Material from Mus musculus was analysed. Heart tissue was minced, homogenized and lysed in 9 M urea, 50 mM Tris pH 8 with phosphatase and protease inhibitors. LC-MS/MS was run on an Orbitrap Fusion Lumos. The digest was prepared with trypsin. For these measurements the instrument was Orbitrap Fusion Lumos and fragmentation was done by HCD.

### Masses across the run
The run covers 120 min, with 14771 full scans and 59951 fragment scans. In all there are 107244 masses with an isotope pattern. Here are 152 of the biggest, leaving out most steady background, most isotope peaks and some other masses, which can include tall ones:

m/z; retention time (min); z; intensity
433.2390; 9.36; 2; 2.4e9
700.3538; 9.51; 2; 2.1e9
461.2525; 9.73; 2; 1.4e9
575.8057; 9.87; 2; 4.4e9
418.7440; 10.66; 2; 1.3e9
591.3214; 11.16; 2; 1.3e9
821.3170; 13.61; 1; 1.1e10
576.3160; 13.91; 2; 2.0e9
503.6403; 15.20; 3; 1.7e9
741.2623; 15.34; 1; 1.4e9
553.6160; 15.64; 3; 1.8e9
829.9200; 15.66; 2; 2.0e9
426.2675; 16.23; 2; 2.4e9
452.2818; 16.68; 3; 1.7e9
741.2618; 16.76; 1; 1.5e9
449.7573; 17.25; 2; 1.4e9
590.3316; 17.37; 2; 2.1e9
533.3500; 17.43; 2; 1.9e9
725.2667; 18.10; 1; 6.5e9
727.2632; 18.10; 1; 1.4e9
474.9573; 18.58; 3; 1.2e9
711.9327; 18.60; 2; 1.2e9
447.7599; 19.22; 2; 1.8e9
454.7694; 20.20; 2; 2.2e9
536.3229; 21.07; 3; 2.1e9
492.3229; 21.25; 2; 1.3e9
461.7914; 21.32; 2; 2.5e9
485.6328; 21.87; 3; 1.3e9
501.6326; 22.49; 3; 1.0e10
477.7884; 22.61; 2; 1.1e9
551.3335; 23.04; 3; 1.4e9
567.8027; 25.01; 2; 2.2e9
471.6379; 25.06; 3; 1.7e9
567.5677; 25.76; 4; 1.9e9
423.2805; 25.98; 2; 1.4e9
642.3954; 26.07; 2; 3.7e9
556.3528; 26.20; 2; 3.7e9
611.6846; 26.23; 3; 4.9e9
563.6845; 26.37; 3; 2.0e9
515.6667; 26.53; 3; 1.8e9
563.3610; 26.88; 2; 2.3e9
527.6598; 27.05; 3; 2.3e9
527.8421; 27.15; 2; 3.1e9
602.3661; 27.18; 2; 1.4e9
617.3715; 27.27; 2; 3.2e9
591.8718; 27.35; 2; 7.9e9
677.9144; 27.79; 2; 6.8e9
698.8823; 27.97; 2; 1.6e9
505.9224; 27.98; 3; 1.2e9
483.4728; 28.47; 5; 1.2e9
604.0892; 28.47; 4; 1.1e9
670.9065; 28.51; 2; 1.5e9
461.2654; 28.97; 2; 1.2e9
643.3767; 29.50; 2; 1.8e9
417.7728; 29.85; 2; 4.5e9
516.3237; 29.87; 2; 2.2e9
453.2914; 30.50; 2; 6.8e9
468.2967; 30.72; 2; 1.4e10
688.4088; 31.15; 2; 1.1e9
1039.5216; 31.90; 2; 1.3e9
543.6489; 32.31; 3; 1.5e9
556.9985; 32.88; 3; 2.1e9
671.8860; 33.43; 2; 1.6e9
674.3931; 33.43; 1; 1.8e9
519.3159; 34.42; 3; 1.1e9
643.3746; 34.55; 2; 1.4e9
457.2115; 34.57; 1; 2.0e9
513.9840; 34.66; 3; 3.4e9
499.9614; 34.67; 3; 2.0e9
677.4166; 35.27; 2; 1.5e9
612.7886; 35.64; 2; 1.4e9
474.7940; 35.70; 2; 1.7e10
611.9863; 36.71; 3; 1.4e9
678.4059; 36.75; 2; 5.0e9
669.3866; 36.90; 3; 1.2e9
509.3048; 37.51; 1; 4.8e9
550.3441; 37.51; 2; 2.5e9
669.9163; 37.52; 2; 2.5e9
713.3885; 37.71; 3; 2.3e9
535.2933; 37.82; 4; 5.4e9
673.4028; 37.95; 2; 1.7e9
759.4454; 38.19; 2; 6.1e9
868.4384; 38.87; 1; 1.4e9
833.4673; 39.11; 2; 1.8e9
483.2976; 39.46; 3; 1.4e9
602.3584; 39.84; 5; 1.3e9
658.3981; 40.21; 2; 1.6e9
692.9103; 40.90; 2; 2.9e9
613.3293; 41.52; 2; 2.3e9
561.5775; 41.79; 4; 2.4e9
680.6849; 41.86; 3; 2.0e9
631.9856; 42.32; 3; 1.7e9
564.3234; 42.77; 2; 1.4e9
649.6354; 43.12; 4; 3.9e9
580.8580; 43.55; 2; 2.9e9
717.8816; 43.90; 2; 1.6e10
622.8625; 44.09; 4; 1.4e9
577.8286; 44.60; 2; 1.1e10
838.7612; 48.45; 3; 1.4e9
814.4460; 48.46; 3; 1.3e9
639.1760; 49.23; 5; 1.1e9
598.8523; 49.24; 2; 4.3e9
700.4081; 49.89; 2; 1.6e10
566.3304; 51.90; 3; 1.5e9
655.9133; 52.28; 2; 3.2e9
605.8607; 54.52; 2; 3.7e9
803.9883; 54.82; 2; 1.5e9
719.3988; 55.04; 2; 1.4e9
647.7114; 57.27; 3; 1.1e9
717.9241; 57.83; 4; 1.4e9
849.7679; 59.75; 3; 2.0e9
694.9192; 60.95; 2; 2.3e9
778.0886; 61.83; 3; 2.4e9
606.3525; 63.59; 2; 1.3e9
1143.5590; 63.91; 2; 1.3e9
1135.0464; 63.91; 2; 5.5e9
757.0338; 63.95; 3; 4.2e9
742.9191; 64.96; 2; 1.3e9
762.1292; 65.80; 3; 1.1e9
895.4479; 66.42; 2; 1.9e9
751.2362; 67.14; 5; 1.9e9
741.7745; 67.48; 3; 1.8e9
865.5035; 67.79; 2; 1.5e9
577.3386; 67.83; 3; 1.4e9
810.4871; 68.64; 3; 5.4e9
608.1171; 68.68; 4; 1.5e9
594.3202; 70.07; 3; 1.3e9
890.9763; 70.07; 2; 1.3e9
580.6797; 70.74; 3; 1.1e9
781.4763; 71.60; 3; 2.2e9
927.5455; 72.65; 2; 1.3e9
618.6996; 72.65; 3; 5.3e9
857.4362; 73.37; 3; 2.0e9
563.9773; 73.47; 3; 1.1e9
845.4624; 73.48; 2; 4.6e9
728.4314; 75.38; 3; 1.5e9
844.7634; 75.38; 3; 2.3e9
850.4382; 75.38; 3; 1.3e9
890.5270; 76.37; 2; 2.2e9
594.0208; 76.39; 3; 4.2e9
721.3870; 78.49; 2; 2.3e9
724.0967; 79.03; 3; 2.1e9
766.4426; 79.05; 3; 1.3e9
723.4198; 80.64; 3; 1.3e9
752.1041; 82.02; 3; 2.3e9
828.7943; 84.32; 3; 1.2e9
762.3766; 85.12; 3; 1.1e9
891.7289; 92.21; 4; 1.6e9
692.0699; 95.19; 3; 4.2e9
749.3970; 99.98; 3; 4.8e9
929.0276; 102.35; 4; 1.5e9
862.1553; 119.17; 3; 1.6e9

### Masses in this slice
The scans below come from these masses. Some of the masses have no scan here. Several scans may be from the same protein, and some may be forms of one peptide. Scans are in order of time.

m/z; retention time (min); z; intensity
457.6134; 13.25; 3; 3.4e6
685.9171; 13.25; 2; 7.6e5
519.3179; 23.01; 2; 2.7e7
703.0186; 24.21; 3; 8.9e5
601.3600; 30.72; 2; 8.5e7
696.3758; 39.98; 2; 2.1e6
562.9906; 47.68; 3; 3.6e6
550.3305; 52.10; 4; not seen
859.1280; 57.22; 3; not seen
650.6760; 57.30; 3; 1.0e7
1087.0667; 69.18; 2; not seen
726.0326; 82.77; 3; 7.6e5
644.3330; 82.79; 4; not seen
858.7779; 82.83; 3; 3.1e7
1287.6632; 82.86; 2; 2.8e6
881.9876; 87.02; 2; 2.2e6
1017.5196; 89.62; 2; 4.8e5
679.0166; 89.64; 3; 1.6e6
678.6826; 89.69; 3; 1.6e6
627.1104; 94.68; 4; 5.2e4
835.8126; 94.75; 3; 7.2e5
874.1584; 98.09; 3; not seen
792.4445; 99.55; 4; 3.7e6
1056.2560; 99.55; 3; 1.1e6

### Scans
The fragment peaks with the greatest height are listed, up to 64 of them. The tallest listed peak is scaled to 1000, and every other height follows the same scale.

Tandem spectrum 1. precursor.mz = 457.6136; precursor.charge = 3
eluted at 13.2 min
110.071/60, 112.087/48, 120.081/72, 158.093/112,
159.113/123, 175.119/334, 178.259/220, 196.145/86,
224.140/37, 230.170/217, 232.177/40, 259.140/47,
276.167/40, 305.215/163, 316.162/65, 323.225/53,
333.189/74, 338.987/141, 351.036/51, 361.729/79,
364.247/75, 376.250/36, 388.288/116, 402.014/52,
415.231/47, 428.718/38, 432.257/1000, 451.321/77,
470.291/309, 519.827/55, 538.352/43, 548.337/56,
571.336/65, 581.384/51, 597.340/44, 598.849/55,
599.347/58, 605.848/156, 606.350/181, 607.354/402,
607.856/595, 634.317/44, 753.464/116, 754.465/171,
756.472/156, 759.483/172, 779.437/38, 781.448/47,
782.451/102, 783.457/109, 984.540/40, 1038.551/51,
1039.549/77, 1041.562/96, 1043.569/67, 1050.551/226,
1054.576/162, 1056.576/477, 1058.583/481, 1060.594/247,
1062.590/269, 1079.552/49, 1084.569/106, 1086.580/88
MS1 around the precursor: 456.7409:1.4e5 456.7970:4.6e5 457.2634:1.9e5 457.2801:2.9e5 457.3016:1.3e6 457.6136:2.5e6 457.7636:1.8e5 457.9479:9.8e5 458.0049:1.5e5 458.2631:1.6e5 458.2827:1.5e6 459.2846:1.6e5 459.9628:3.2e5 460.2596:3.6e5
Peak identities: y_1+ +R (175.119), y_2+ +T (276.167), y_3+ +G (333.189), y_4+ +V (432.257), y_6+ +SD (634.317), b_3++ +[+304.2071]-K[+304.2071]SD (470.291), b_4++ +V (519.827), b_5++ +G (548.337), y_1-NH3+ (158.093), y_2-NH3+ (259.140), y_3-NH3+ (316.162), y_4-NH3+ (415.231), immonium R-NH3 (112.087), whole tag (305.215)
Best candidate: [+304.2071]-K[+304.2071]SDVGTR
Conf.: 0.99

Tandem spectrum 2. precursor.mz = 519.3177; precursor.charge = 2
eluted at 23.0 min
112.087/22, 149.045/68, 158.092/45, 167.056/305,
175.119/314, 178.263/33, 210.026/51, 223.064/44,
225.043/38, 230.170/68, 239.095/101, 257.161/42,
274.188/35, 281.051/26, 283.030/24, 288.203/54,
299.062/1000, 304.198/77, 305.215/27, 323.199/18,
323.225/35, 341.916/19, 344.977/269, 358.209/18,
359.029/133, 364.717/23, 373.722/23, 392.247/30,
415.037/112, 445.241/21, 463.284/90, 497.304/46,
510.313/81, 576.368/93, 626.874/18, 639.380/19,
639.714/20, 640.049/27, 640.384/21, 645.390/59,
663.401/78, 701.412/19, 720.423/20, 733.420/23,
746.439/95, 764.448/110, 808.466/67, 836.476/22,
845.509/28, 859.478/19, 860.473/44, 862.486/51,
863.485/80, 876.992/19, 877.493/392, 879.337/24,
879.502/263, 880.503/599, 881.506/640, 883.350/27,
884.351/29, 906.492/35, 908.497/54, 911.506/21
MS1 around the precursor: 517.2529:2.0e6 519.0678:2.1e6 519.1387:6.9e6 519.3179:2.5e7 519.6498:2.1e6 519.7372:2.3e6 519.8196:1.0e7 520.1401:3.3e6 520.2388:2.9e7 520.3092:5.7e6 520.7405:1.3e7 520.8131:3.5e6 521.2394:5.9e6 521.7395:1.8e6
Peak identities: y_1+ +R (175.119), y_2+ +V (274.188), b_1+ +[+304.2071]-S (392.247), b_2+ +A (463.284), b_3+ +L (576.368), b_4+ +S (663.401), b_5+ +T (764.448), y_1-NH3+ (158.092), y_2-NH3+ (257.161), y_3-NH3+ (358.209), y_4-NH3+ (445.241), b_4-H2O+ (645.390), b_5-H2O+ (746.439), b_6-H2O+ (845.509), parent-H2O++ (510.313), immonium R-NH3 (112.087), whole tag (305.215)
Best candidate: [+304.2071]-SALSTVR
Conf.: 0.50
Alternative assignments: [+304.2071]-SAISTVR (0.50)
The sequence fits with Ile and with Leu.

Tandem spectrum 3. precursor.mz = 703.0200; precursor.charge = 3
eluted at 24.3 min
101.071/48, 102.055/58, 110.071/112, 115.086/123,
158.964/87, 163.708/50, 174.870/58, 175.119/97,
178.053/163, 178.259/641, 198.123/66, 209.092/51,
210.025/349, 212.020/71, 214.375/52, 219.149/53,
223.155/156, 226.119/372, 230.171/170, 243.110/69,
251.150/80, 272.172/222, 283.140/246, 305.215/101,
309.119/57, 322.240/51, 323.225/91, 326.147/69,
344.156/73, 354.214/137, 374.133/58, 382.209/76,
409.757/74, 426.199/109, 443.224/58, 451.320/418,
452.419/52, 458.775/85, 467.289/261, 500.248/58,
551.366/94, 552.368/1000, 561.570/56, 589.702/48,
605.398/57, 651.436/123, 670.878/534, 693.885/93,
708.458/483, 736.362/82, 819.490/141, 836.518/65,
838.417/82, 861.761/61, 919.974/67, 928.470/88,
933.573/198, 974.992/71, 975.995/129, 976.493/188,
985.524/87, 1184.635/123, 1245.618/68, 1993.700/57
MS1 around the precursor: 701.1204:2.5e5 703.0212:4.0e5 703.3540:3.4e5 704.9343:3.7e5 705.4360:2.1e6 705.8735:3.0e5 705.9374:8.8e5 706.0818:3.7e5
Peak identities: y_1+ +K[+304.2071] (451.320), y_2+ +T (552.368), y_3+ +V (651.436), y_4+ +G (708.458), y_5+ +Q (836.518), y_6+ +P (933.573), y_6++ (467.289), b_2+ +QN (243.110), b_3+ +T (344.156), b_4+ +V (443.224), b_5+ +G (500.248), y_5-NH3+ (819.490), y_5-H2O++ (409.757), y_6-NH3++ (458.775), b_3-H2O+ (326.147), b_4-NH3+ (426.199), a_1+ (101.071), int(PQG) (283.140), int(PQGV) (382.209), immonium E (102.055), whole tag (305.215)
Best candidate: QNTVGC[+57.0215]GAEGAEPQGVTK[+304.2071]
Conf.: 0.99

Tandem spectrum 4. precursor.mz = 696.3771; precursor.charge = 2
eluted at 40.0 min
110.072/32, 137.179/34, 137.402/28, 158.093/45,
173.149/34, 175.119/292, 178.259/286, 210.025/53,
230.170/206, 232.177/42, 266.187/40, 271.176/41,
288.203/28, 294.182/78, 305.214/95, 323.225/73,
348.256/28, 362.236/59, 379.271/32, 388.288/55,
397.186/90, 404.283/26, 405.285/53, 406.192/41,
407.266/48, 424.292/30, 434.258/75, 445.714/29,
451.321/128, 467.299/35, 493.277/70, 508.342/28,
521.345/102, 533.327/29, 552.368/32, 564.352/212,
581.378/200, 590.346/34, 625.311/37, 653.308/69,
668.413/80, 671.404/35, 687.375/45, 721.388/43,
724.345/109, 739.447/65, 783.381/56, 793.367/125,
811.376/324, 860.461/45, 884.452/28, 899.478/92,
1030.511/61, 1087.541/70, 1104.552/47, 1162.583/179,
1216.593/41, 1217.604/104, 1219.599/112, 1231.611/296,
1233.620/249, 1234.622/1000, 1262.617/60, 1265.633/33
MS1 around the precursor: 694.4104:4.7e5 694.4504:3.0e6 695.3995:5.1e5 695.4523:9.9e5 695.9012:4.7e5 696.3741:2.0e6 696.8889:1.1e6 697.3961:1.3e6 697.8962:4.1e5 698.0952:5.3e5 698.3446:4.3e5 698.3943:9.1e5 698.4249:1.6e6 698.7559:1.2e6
Peak identities: y_1+ +R (175.119), y_2+ +I (288.203), y_5+ +PPV (581.378), y_6+ +S (668.413), y_7+ +A (739.447), y_8+ +C[+57.0215] (899.478), y_9+ +M (1030.511), b_1+ +[+304.2071]-G (362.236), b_2+ +M (493.277), b_3+ +C[+57.0215] (653.308), b_4+ +A (724.345), b_5+ +S (811.376), b_8+ +PPV (1104.552), y_1-NH3+ (158.093), y_2-NH3+ (271.176), y_4-NH3+ (467.299), y_5-NH3+ (564.352), b_5-H2O+ (793.367), a_3+ (625.311), a_5+ (783.381), parent-H2O++ (687.375), int(PPV) (294.182), int(PPVI) (407.266), whole tag (305.214)
Best candidate: [+304.2071]-GMC[+57.0215]ASPPVIR
Conf.: 0.99
Looks chimeric with: [+304.2071]-EVGMYGK[+304.2071], 2+, precursor 696.40. Ions: y_1+ (451.321), y_2+ (508.342), b_2+ (533.327), b_3+ (590.346), y_3+ (671.404), b_4+ (721.388), b_5+ (884.452)

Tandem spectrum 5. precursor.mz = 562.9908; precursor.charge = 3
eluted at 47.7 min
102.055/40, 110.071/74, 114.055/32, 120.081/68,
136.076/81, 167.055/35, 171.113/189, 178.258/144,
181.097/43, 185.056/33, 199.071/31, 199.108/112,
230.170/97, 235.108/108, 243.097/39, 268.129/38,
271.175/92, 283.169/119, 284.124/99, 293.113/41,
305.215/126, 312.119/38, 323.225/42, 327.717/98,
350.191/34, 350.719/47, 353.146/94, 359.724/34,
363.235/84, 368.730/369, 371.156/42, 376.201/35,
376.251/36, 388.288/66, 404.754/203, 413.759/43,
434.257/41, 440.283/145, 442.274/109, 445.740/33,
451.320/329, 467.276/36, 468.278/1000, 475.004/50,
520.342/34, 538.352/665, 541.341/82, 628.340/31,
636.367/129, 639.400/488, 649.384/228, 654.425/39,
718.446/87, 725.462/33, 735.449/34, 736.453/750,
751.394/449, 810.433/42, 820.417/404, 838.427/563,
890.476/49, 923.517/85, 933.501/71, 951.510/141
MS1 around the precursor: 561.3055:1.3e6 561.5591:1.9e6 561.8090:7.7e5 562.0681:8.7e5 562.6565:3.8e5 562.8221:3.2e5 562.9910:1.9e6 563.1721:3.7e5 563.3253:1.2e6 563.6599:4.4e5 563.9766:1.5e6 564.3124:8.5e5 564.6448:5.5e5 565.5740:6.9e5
Peak identities: y_1+ +K[+304.2071] (451.320), y_2+ +S (538.352), y_3+ +T (639.400), y_4+ +P (736.453), y_4++ (368.730), b_1+ +[+304.2071]-Y (468.278), b_3+ +PA (636.367), b_4+ +D (751.394), b_5+ +S (838.427), b_6+ +L (951.510), y_2-H2O+ (520.342), y_4-H2O+ (718.446), y_4-H2O++ (359.724), b_5-H2O+ (820.417), b_6-H2O+ (933.501), a_1+ (440.283), a_5+ (810.433), a_6+ (923.517), int(PT-CO) (171.113), int(PT-H2O) (181.097), int(PT) (199.108), int(PAD) (284.124), int(PADS) (371.156), immonium Y (136.076), whole tag (305.215)
Best candidate: [+304.2071]-YPADSLPTSK[+304.2071]
Conf.: 0.99

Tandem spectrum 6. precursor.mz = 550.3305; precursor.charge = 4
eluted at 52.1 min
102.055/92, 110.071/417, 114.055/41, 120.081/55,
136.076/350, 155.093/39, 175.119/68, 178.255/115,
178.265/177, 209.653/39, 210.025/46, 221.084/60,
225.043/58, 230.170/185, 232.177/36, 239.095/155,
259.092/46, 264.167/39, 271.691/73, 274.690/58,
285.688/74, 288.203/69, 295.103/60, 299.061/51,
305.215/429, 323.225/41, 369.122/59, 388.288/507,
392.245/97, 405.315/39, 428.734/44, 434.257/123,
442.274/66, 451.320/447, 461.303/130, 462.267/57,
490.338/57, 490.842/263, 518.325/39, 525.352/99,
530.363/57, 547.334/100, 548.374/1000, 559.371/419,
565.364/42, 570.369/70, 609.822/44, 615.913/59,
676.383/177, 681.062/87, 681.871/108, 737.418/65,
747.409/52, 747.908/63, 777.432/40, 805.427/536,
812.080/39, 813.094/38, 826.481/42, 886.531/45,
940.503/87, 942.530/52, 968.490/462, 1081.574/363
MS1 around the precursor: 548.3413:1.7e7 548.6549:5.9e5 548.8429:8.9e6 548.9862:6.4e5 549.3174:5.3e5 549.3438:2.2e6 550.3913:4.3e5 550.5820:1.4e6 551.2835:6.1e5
Peak identities: y_1+ +K[+304.2071] (451.320), y_2+ +P (548.374), y_2++ (274.690), y_3++ +K[+304.2071] (490.842), y_4++ +H (559.371), y_5++ +I (615.913), y_8++ +EEY (826.481), b_1+ +[+304.2071]-E (434.257), b_3+ +IE (676.383), b_4+ +E (805.427), b_5+ +Y (968.490), b_6+ +I (1081.574), b_7++ +H (609.822), y_2-H2O+ (530.363), a_4+ (777.432), int(EE) (259.092), int(HK[+304.2071]) (570.369), immonium E (102.055), immonium H (110.071), immonium Y (136.076), whole tag (305.215)
Best candidate: [+304.2071]-EIEEYIHK[+304.2071]PK[+304.2071]
Conf.: 0.99

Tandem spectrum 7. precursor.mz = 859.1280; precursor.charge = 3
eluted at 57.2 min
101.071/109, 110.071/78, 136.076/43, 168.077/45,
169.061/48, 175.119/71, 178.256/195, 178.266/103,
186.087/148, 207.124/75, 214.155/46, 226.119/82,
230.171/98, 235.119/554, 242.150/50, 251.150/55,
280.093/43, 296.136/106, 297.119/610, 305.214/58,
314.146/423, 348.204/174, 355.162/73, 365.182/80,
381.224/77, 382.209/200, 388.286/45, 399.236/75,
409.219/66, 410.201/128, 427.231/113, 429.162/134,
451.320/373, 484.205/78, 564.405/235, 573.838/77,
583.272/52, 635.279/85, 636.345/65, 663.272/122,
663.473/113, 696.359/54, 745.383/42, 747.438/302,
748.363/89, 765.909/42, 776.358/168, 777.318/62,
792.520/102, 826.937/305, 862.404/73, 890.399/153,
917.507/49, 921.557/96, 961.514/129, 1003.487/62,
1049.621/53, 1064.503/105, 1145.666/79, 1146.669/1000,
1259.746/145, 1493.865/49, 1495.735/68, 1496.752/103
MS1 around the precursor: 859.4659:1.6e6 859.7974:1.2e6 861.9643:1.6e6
Peak identities: y_1+ +K[+304.2071] (451.320), y_2+ +L (564.405), y_3+ +V (663.473), y_4+ +E (792.520), y_5+ +E (921.557), y_6+ +Q (1049.621), y_7+ +P (1146.669), y_7++ (573.838), y_8+ +L (1259.746), y_10+ +PH (1493.865), y_10++ (747.438), y_14++ (961.514), b_2+ +QG (186.087), b_3+ +Q (314.146), b_4+ +I (427.231), b_2-H2O+ (168.077), b_2-NH3+ (169.061), b_3-H2O+ (296.136), b_3-NH3+ (297.119), b_4-H2O+ (409.219), b_4-NH3+ (410.201), b_6-H2O+ (636.345), b_10-H2O+ (1064.503), a_1+ (101.071), a_4+ (399.236), int(PH-CO) (207.124), int(QI-CO) (214.155), int(PQ) (226.119), int(PH) (235.119), int(QI) (242.150), int(HL) (251.150), int(PHL) (348.204), int(PQE) (355.162), int(PSED) (429.162), int(PQEE) (484.205), int(PQEEV) (583.272), int(PSEDPH) (663.272), int(PQEEVL) (696.359), immonium H (110.071), whole tag (305.214)
Best candidate: QGQIINPSEDPHLPQEEVLK[+304.2071]
Conf.: 0.99

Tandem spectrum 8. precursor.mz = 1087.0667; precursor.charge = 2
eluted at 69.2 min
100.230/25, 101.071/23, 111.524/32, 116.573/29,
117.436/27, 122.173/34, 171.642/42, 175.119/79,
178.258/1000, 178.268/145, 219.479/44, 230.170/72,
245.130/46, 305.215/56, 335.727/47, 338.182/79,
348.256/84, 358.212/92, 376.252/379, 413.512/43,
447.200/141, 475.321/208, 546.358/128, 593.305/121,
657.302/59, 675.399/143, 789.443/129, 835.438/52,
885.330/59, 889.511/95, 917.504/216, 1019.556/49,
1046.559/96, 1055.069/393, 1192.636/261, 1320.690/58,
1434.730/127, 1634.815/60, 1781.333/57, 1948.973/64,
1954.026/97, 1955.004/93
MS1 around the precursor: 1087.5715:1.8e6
Peak identities: y_1+ +R (175.119), y_2+ +Y (338.182), y_5+ +AM[+15.9949]T (657.302), b_1+ +[+304.2071]-A (376.252), b_2+ +V (475.321), b_3+ +A (546.358), b_4+ +E (675.399), b_5+ +N (789.443), b_6+ +Q (917.504), y_5-CH4SO+ (593.305), y_10-CH4SO+ (1192.636), y_11-CH4SO+ (1320.690), y_12-CH4SO+ (1434.730), y_14-CH4SO+ (1634.815), a_1+ (348.256), a_6+ (889.511), parent-CH4SO++ (1055.069), int(PFL) (358.212), immonium Q (101.071), whole tag (305.215)
Best candidate: [+304.2071]-AVAENQPFLIEAM[+15.9949]TYR
Conf.: 0.99

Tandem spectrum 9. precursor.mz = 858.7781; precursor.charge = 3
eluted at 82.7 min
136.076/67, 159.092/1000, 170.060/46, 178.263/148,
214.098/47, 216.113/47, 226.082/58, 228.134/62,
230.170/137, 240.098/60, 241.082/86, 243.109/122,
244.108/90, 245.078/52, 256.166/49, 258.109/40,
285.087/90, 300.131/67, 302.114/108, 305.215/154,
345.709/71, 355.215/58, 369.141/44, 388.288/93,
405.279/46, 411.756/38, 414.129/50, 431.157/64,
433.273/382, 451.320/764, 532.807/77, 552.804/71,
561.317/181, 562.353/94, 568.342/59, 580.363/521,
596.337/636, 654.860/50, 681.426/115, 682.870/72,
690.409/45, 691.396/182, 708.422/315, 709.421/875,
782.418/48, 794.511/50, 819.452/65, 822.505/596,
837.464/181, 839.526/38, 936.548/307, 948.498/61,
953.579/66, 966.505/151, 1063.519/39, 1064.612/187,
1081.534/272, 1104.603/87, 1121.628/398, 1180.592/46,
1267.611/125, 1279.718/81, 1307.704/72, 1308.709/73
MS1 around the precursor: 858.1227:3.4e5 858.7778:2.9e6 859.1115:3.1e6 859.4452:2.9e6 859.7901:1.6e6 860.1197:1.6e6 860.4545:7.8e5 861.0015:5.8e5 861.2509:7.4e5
Peak identities: y_1+ +K[+304.2071] (451.320), y_2+ +E (580.363), y_3+ +Q (708.422), y_4+ +E (837.464), y_5+ +E (966.505), y_6+ +D (1081.534), y_7+ +W (1267.611), b_1+ +[+304.2071]-Q (433.273), b_2+ +Y (596.337), b_3+ +L (709.421), b_4+ +L (822.505), b_5+ +N (936.548), b_6+ +Q (1064.612), b_7+ +G (1121.628), b_8+ +W (1307.704), y_2-H2O+ (562.353), y_3-H2O+ (690.409), y_3-NH3+ (691.396), y_3-H2O++ (345.709), y_4-H2O+ (819.452), y_5-H2O+ (948.498), y_6-H2O+ (1063.519), b_7-NH3+ (1104.603), a_1+ (405.279), a_2+ (568.342), a_3+ (681.426), a_4+ (794.511), a_8+ (1279.718), int(GW-CO) (216.113), int(LN) (228.134), int(EQ-H2O) (240.098), int(NQ) (243.109), int(GW) (244.108), int(DE) (245.078), int(EQ) (258.109), int(NQG) (300.131), int(WD) (302.114), int(WDE) (431.157), immonium Y (136.076), immonium W (159.092), whole tag (305.215), b_8+ isotope (1308.709)
Best candidate: [+304.2071]-QYLLNQGWWDEEQEK[+304.2071]
Conf.: 0.99

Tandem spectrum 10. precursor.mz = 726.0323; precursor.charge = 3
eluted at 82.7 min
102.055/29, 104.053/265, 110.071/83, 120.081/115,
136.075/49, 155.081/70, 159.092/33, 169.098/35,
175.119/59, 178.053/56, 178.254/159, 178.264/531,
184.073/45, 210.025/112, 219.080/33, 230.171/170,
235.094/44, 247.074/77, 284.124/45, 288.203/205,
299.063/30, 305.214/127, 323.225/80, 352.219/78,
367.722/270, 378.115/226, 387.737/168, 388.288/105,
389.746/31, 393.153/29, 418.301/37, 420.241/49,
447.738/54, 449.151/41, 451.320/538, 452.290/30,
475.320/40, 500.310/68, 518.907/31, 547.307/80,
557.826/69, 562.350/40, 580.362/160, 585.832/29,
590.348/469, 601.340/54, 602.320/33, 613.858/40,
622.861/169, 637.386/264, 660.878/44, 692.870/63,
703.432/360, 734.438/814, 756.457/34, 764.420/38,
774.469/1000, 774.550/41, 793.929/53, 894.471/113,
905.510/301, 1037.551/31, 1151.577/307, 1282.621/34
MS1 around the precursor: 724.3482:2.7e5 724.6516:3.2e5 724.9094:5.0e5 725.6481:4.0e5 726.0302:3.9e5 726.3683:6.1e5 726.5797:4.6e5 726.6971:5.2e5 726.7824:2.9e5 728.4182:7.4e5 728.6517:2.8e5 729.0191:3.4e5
Peak identities: y_1+ +K[+304.2071] (451.320), y_2+ +E (580.362), y_3+ +G (637.386), y_4+ +P (734.438), y_4++ (367.722), y_5+ +C[+57.0215] (894.471), y_5++ (447.738), b_2+ +[+304.2071]-GL (475.320), b_3+ +D (590.348), b_4+ +I (703.432), b_5+ +A (774.469), b_6+ +M (905.510), b_8+ +MD (1151.577), b_9+ +M (1282.621), b_5-H2O+ (756.457), a_3+ (562.350), int(PG) (155.081), int(MD-CO) (219.080), int(MD) (247.074), int(PGE) (284.124), int(MMD) (378.115), int(AMMD) (449.151), immonium E (102.055), immonium M (104.053), whole tag (305.214)
Best candidate: [+304.2071]-GLDIAMMDMC[+57.0215]PGEK[+304.2071]
Conf.: 0.99

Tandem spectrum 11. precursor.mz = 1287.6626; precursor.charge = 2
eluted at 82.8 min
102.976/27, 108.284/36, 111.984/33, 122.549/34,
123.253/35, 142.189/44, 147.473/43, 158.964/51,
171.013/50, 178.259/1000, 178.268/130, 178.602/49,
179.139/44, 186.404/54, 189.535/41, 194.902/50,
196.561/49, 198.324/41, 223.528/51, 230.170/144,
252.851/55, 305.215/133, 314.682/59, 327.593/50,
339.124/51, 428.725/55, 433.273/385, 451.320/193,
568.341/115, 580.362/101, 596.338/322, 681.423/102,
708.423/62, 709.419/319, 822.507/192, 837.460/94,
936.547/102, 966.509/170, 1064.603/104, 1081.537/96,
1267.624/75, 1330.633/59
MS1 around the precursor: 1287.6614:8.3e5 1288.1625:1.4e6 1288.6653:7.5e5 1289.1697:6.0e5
The same neutral mass as scan 9, at another charge and at about the same time. Recurring here: that scan's b_6+, y_1+, y_2+, y_3+, y_4+, y_5+, y_6+ and y_7+.
Peak identities: y_1+ +K[+304.2071] (451.320), y_2+ +E (580.362), y_3+ +Q (708.423), y_4+ +E (837.460), y_5+ +E (966.509), y_6+ +D (1081.537), y_7+ +W (1267.624), b_1+ +[+304.2071]-Q (433.273), b_2+ +Y (596.338), b_3+ +L (709.419), b_4+ +L (822.507), b_5+ +N (936.547), b_6+ +Q (1064.603), a_2+ (568.341), a_3+ (681.423), whole tag (305.215)
Best candidate: [+304.2071]-QYLLNQGWWDEEQEK[+304.2071]
Conf.: 0.99

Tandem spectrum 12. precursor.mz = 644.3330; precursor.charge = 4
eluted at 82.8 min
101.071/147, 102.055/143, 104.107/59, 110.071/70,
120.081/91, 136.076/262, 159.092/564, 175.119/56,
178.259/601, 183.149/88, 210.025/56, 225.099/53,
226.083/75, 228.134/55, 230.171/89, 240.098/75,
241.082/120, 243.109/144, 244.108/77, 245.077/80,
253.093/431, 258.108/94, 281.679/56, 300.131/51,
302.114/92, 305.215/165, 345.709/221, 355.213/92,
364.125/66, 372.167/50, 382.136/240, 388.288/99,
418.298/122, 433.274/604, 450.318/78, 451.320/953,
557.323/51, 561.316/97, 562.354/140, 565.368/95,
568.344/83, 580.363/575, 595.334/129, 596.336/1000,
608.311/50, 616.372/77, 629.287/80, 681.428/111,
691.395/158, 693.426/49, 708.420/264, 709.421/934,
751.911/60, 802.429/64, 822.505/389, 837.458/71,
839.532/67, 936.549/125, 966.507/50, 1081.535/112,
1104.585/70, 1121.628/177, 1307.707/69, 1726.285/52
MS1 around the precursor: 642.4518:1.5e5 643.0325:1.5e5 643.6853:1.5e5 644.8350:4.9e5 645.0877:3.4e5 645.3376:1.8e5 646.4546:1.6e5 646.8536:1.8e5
The same neutral mass as scan 11, at another charge and at about the same time. Shared peaks include scan 11's b_4+, b_5+, y_1+, y_2+, y_3+, y_4+, y_5+ and y_6+.
Peak identities: y_1+ +K[+304.2071] (451.320), y_2+ +E (580.363), y_3+ +Q (708.420), y_4+ +E (837.458), y_5+ +E (966.507), y_6+ +D (1081.535), b_1+ +[+304.2071]-Q (433.274), b_2+ +Y (596.336), b_3+ +L (709.421), b_4+ +L (822.505), b_5+ +N (936.549), b_7+ +QG (1121.628), b_8+ +W (1307.707), y_2-H2O+ (562.354), y_2-H2O++ (281.679), y_3-NH3+ (691.395), y_3-H2O++ (345.709), a_2+ (568.344), a_3+ (681.428), int(LN) (228.134), int(EQ-H2O) (240.098), int(NQ) (243.109), int(GW) (244.108), int(DE) (245.077), int(EQ) (258.108), int(NQG) (300.131), int(WD) (302.114), int(QGW) (372.167), immonium Q (101.071), immonium E (102.055), immonium Y (136.076), immonium W (159.092), whole tag (305.215)
Best candidate: [+304.2071]-QYLLNQGWWDEEQEK[+304.2071]
Conf.: 0.99

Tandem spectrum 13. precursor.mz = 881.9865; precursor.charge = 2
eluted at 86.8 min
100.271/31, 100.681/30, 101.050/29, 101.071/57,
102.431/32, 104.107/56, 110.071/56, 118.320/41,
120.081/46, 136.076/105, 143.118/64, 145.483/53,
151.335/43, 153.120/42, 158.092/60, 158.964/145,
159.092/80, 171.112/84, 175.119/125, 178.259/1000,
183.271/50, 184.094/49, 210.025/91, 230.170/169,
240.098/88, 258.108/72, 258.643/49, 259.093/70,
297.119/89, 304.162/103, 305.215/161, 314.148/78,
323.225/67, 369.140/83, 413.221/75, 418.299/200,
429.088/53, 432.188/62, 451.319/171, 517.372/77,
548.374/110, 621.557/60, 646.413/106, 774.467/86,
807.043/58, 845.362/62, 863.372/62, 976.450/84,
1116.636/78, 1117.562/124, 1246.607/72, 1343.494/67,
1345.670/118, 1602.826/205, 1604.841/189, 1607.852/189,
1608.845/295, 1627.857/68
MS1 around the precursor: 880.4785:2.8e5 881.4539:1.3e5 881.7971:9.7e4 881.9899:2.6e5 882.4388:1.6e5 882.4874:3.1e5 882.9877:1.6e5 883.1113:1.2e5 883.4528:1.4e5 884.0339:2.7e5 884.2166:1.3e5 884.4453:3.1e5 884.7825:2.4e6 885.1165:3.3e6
Peak identities: y_1+ +R (175.119), y_2+ +E (304.162), y_9+ (1117.562), y_10+ +E (1246.607), y_11+ +V (1345.670), b_1+ +[+304.2071]-L (418.299), b_2+ +V (517.372), b_3+ +E (646.413), b_4+ +Q (774.467), b_7+ +WVG (1116.636), y_1-NH3+ (158.092), immonium Q (101.071), immonium W (159.092), whole tag (305.215)
Best candidate: [+304.2071]-LVEQWVGLTEER
Conf.: 0.99

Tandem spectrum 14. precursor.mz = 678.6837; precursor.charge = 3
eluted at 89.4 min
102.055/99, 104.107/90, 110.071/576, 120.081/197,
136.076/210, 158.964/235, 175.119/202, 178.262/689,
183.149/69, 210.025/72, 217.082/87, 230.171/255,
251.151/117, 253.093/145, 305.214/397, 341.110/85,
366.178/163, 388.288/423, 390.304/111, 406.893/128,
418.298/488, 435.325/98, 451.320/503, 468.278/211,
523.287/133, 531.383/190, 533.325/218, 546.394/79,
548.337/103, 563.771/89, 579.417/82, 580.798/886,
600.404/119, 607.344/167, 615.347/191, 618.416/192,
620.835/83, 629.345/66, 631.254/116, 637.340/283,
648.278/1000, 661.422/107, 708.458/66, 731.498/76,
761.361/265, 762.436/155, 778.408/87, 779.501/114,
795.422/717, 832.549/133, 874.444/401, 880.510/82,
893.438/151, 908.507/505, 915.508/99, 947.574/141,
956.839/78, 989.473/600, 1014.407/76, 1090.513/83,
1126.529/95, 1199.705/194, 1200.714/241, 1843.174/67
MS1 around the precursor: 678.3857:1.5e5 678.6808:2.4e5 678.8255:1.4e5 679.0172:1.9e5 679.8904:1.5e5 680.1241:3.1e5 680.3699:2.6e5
Peak identities: y_1+ +R (175.119), y_5+ (648.278), y_6+ +I (761.361), y_7+ +L (874.444), y_8+ +D (989.473), y_9+ +H (1126.529), y_9++ (563.771), b_1+ +[+304.2071]-I (418.298), b_2+ +D (533.325), b_4+ +FD (795.422), b_5+ +L (908.507), b_6++ +H (523.287), b_7++ +D (580.798), b_8++ +L (637.340), y_5-NH3+ (631.254), a_1+ (390.304), a_5+ (880.510), int(LH) (251.151), int(HD) (253.093), int(DLH) (366.178), immonium E (102.055), immonium H (110.071), immonium F (120.081), whole tag (305.214)
Best candidate: [+304.2071]-IDFDLHDLIPSC[+57.0215]ER
Conf.: 0.99

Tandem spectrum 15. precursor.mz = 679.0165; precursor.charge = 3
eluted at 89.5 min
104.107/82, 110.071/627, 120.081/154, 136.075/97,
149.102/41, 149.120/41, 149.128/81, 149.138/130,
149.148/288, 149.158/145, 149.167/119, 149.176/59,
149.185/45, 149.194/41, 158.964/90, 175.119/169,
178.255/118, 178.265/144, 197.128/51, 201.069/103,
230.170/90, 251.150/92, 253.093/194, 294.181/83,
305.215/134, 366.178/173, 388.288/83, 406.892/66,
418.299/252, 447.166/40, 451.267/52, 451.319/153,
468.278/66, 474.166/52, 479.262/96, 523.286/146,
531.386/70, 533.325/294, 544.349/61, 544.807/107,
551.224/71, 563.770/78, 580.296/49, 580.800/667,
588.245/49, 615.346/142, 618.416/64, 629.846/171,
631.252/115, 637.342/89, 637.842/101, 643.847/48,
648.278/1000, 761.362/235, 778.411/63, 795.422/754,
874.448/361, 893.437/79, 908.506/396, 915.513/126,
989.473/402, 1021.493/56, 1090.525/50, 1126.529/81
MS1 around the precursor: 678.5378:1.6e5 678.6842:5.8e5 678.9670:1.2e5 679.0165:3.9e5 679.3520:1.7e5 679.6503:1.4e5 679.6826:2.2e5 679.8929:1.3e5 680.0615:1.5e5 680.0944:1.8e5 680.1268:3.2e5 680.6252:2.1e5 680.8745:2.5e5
Peak identities: y_1+ +R (175.119), y_4+ +SC[+57.0215]E (551.224), y_5+ +P (648.278), y_6+ +I (761.362), y_7+ +L (874.448), y_8+ +D (989.473), y_9+ +H (1126.529), y_9++ (563.770), b_1+ +[+304.2071]-I (418.299), b_2+ +D (533.325), b_4+ +FD (795.422), b_5+ +L (908.506), b_6++ +H (523.286), b_7++ +D (580.800), b_8++ +L (637.342), y_3-NH3+ (447.166), y_5-NH3+ (631.252), int(LH) (251.150), int(HD) (253.093), int(DLH) (366.178), int(PSC[+57.0215]E) (474.166), int(LHDL) (479.262), immonium H (110.071), immonium F (120.081), whole tag (305.215), b_8++ isotope (637.842)
Best candidate: [+304.2071]-IDFDLHDLIPSC[+57.0215]ER with an M+1 precursor
Conf.: 0.99

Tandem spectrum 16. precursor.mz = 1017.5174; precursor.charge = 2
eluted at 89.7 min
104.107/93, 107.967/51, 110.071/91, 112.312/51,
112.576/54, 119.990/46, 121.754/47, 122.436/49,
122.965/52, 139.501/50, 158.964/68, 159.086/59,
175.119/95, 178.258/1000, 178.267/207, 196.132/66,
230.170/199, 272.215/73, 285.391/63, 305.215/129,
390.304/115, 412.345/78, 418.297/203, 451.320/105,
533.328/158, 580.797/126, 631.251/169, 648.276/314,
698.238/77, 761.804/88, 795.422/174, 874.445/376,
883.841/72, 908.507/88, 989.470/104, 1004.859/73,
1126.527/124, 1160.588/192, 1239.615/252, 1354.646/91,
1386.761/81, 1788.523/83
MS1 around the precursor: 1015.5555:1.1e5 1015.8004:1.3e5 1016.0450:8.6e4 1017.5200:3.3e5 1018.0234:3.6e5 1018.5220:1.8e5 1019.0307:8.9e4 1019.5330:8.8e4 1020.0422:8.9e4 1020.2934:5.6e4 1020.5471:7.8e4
The same neutral mass as scan 14, in a different charge state and at about the same time. The peaks in common include scan 14's b_4+, b_5+, b_7++, y_1+, y_5+, y_7+, y_8+ and y_9+.
Peak identities: y_1+ +R (175.119), y_5+ (648.276), y_7+ +LI (874.445), y_8+ +D (989.470), y_9+ +H (1126.527), y_10+ +L (1239.615), y_11+ +D (1354.646), b_1+ +[+304.2071]-I (418.297), b_2+ +D (533.328), b_4+ +FD (795.422), b_5+ +L (908.507), b_7+ +HD (1160.588), b_7++ (580.797), b_9+ +LI (1386.761), y_5-NH3+ (631.251), a_1+ (390.304), immonium H (110.071), whole tag (305.215)
Best candidate: [+304.2071]-IDFDLHDLIPSC[+57.0215]ER
Conf.: 0.99

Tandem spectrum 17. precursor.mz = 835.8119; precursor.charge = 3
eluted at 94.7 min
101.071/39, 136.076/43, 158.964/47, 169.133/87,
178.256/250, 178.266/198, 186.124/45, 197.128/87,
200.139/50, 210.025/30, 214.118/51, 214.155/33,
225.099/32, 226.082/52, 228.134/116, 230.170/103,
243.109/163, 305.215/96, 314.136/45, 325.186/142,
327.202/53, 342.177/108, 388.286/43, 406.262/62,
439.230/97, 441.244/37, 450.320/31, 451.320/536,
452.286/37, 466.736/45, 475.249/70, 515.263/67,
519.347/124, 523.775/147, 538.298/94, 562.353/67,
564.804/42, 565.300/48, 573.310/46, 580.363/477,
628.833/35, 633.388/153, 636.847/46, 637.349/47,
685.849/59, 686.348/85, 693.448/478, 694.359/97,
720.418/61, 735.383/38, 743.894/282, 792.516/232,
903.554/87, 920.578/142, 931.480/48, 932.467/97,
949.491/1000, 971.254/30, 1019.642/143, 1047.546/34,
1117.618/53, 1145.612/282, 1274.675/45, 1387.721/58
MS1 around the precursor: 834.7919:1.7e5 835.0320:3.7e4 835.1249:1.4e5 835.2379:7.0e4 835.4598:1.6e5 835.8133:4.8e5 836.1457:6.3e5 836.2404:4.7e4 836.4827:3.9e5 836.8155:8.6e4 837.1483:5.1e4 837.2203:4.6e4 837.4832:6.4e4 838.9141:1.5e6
Peak identities: y_1+ +K[+304.2071] (451.320), y_2+ +E (580.363), y_3+ +L (693.448), y_4+ +V (792.516), y_5+ +Q (920.578), y_6+ +V (1019.642), b_1+ +[+304.2071]-T (406.262), b_2+ +L (519.347), b_3+ +N (633.388), b_4+ +S (720.418), b_6+ +ND (949.491), b_8+ +PV (1145.612), b_10+ +QN (1387.721), y_2-H2O+ (562.353), y_5-NH3+ (903.554), b_6-H2O+ (931.480), b_6-NH3+ (932.467), a_8+ (1117.618), int(PV-CO) (169.133), int(NV-CO) (186.124), int(PV) (197.128), int(LN-CO) (200.139), int(NV) (214.118), int(LN) (228.134), int(QN) (243.109), int(PVQ) (325.186), int(VVQ) (327.202), int(VQN) (342.177), int(PVQN) (439.230), int(VQNV) (441.244), int(PVQNV) (538.298), immonium Q (101.071), whole tag (305.215)
Best candidate: [+304.2071]-TLNSNDPVQNVVQVLEK[+304.2071]
Conf.: 0.99

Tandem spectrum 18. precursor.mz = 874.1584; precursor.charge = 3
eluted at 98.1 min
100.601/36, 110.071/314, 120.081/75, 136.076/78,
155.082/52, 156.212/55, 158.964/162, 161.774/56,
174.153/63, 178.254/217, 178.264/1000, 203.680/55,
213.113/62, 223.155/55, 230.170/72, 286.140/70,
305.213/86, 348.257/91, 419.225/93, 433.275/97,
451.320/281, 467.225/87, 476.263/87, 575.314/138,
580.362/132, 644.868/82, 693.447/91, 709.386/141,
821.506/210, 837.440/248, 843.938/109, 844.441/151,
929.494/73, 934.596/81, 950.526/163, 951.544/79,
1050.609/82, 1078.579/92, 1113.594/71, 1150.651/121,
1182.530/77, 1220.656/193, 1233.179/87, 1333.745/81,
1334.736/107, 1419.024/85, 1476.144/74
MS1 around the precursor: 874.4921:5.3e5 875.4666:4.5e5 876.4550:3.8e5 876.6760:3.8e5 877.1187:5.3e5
Peak identities: y_1+ +K[+304.2071] (451.320), y_2+ +E (580.362), y_3+ +L (693.447), y_5+ +GA (821.506), y_6+ +L (934.596), y_8+ +TD (1150.651), b_1+ +[+304.2071]-Q (433.275), b_3+ +FE (709.386), b_4+ +Q (837.440), b_5+ +L (950.526), b_6+ +Q (1078.579), b_8+ +AA (1220.656), b_9+ +I (1333.745), b_12++ +HTD (843.938), int(DLG) (286.140), int(IHTD) (467.225), immonium H (110.071), immonium F (120.081), whole tag (305.213), b_12++ isotope (844.441)
Best candidate: [+304.2071]-QFEQLQAAIHTDLGALEK[+304.2071]
Conf.: 0.99

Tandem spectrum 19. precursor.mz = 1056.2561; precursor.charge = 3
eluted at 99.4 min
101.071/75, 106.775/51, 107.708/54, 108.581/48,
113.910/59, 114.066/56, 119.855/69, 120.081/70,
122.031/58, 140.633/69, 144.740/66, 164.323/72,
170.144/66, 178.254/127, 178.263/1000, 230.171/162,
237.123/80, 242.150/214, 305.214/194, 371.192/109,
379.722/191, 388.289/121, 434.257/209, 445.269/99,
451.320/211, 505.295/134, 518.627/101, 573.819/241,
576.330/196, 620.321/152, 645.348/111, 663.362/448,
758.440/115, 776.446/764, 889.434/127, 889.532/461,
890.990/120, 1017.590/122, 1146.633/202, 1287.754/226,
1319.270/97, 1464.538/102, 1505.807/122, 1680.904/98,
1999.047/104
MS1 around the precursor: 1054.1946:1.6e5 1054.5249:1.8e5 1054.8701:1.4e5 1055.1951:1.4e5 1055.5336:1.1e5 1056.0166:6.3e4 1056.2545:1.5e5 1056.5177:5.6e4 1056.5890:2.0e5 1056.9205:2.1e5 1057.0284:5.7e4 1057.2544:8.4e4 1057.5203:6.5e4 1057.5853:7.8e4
Peak identities: y_1+ +K[+304.2071] (451.320), y_6+ (1287.754), y_9+ +ETY (1680.904), b_1+ +[+304.2071]-E (434.257), b_2+ +A (505.295), b_3+ +A (576.330), b_4+ +S (663.362), b_5+ +I (776.446), b_6+ +L (889.532), b_7+ +Q (1017.590), b_8+ +E (1146.633), b_4-H2O+ (645.348), b_5-H2O+ (758.440), int(LQ) (242.150), int(LQE) (371.192), immonium Q (101.071), whole tag (305.214)
Best candidate: [+304.2071]-EAASILQELQVETYGSMEK[+304.2071]K[+304.2071]
Conf.: 0.99

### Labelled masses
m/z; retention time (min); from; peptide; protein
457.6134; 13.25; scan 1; [+304.2071]-K[+304.2071]SDVGTR; Nudt7
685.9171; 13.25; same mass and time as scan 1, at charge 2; [+304.2071]-K[+304.2071]SDVGTR; Nudt7
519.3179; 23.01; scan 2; [+304.2071]-SALSTVR (I or L uncertain); Mtrex (or a close relative)
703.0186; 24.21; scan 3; QNTVGC[+57.0215]GAEGAEPQGVTK[+304.2071]; Fn3k
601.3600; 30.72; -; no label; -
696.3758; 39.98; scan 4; [+304.2071]-GMC[+57.0215]ASPPVIR; F13b
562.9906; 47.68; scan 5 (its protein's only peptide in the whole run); [+304.2071]-YPADSLPTSK[+304.2071]; Lclat1 (rests on one peptide)
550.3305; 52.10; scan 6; [+304.2071]-EIEEYIHK[+304.2071]PK[+304.2071]; Mtrex
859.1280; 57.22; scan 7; QGQIINPSEDPHLPQEEVLK[+304.2071]; Bckdha
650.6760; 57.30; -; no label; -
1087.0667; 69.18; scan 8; [+304.2071]-AVAENQPFLIEAM[+15.9949]TYR; Bckdha
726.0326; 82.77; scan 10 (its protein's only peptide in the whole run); [+304.2071]-GLDIAMMDMC[+57.0215]PGEK[+304.2071]; Fkbp7 (rests on one peptide)
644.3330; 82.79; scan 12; [+304.2071]-QYLLNQGWWDEEQEK[+304.2071]; Bckdha
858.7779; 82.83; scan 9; [+304.2071]-QYLLNQGWWDEEQEK[+304.2071]; Bckdha
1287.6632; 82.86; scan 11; [+304.2071]-QYLLNQGWWDEEQEK[+304.2071]; Bckdha
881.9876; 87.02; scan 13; [+304.2071]-LVEQWVGLTEER; Kif13a
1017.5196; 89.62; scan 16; [+304.2071]-IDFDLHDLIPSC[+57.0215]ER; Nudt7
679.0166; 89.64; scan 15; [+304.2071]-IDFDLHDLIPSC[+57.0215]ER with an M+1 precursor; Nudt7
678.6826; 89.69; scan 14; [+304.2071]-IDFDLHDLIPSC[+57.0215]ER; Nudt7
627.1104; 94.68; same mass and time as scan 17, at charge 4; [+304.2071]-TLNSNDPVQNVVQVLEK[+304.2071]; Kif13a
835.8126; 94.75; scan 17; [+304.2071]-TLNSNDPVQNVVQVLEK[+304.2071]; Kif13a
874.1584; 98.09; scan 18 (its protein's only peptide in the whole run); [+304.2071]-QFEQLQAAIHTDLGALEK[+304.2071]; MLV-related proviral Env polyprotein (P10404) (rests on one peptide)
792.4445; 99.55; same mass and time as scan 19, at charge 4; [+304.2071]-EAASILQELQVETYGSMEK[+304.2071]K[+304.2071]; Psmd12
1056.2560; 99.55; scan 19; [+304.2071]-EAASILQELQVETYGSMEK[+304.2071]K[+304.2071]; Psmd12

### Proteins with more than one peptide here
- Scans 1, 14, 15 and 16: 2 peptides of Peroxisomal coenzyme A diphosphatase NUDT7 (Nudt7, Q99P30). These scans cover residues 25-31 and 212-225 of its 236 residues.
- Scans 2 and 6: 2 peptides of Exosome RNA helicase MTR4 (Mtrex, Q9CZU3). These scans cover residues 637-646 and 735-741 of its 1040 residues. 1 of the peptides could also come from a close relative.
- Scans 7, 8, 9, 11 and 12: 3 peptides of 2-oxoisovalerate dehydrogenase subunit alpha, mitochondrial (Bckdha, P50136). These scans cover residues 82-101, 314-329 and 363-377 of its 442 residues.
- Scans 13 and 17: 2 peptides of Kinesin-like protein KIF13A (Kif13a, Q9EQW7). These scans cover residues 591-607 and 1120-1131 of its 1749 residues.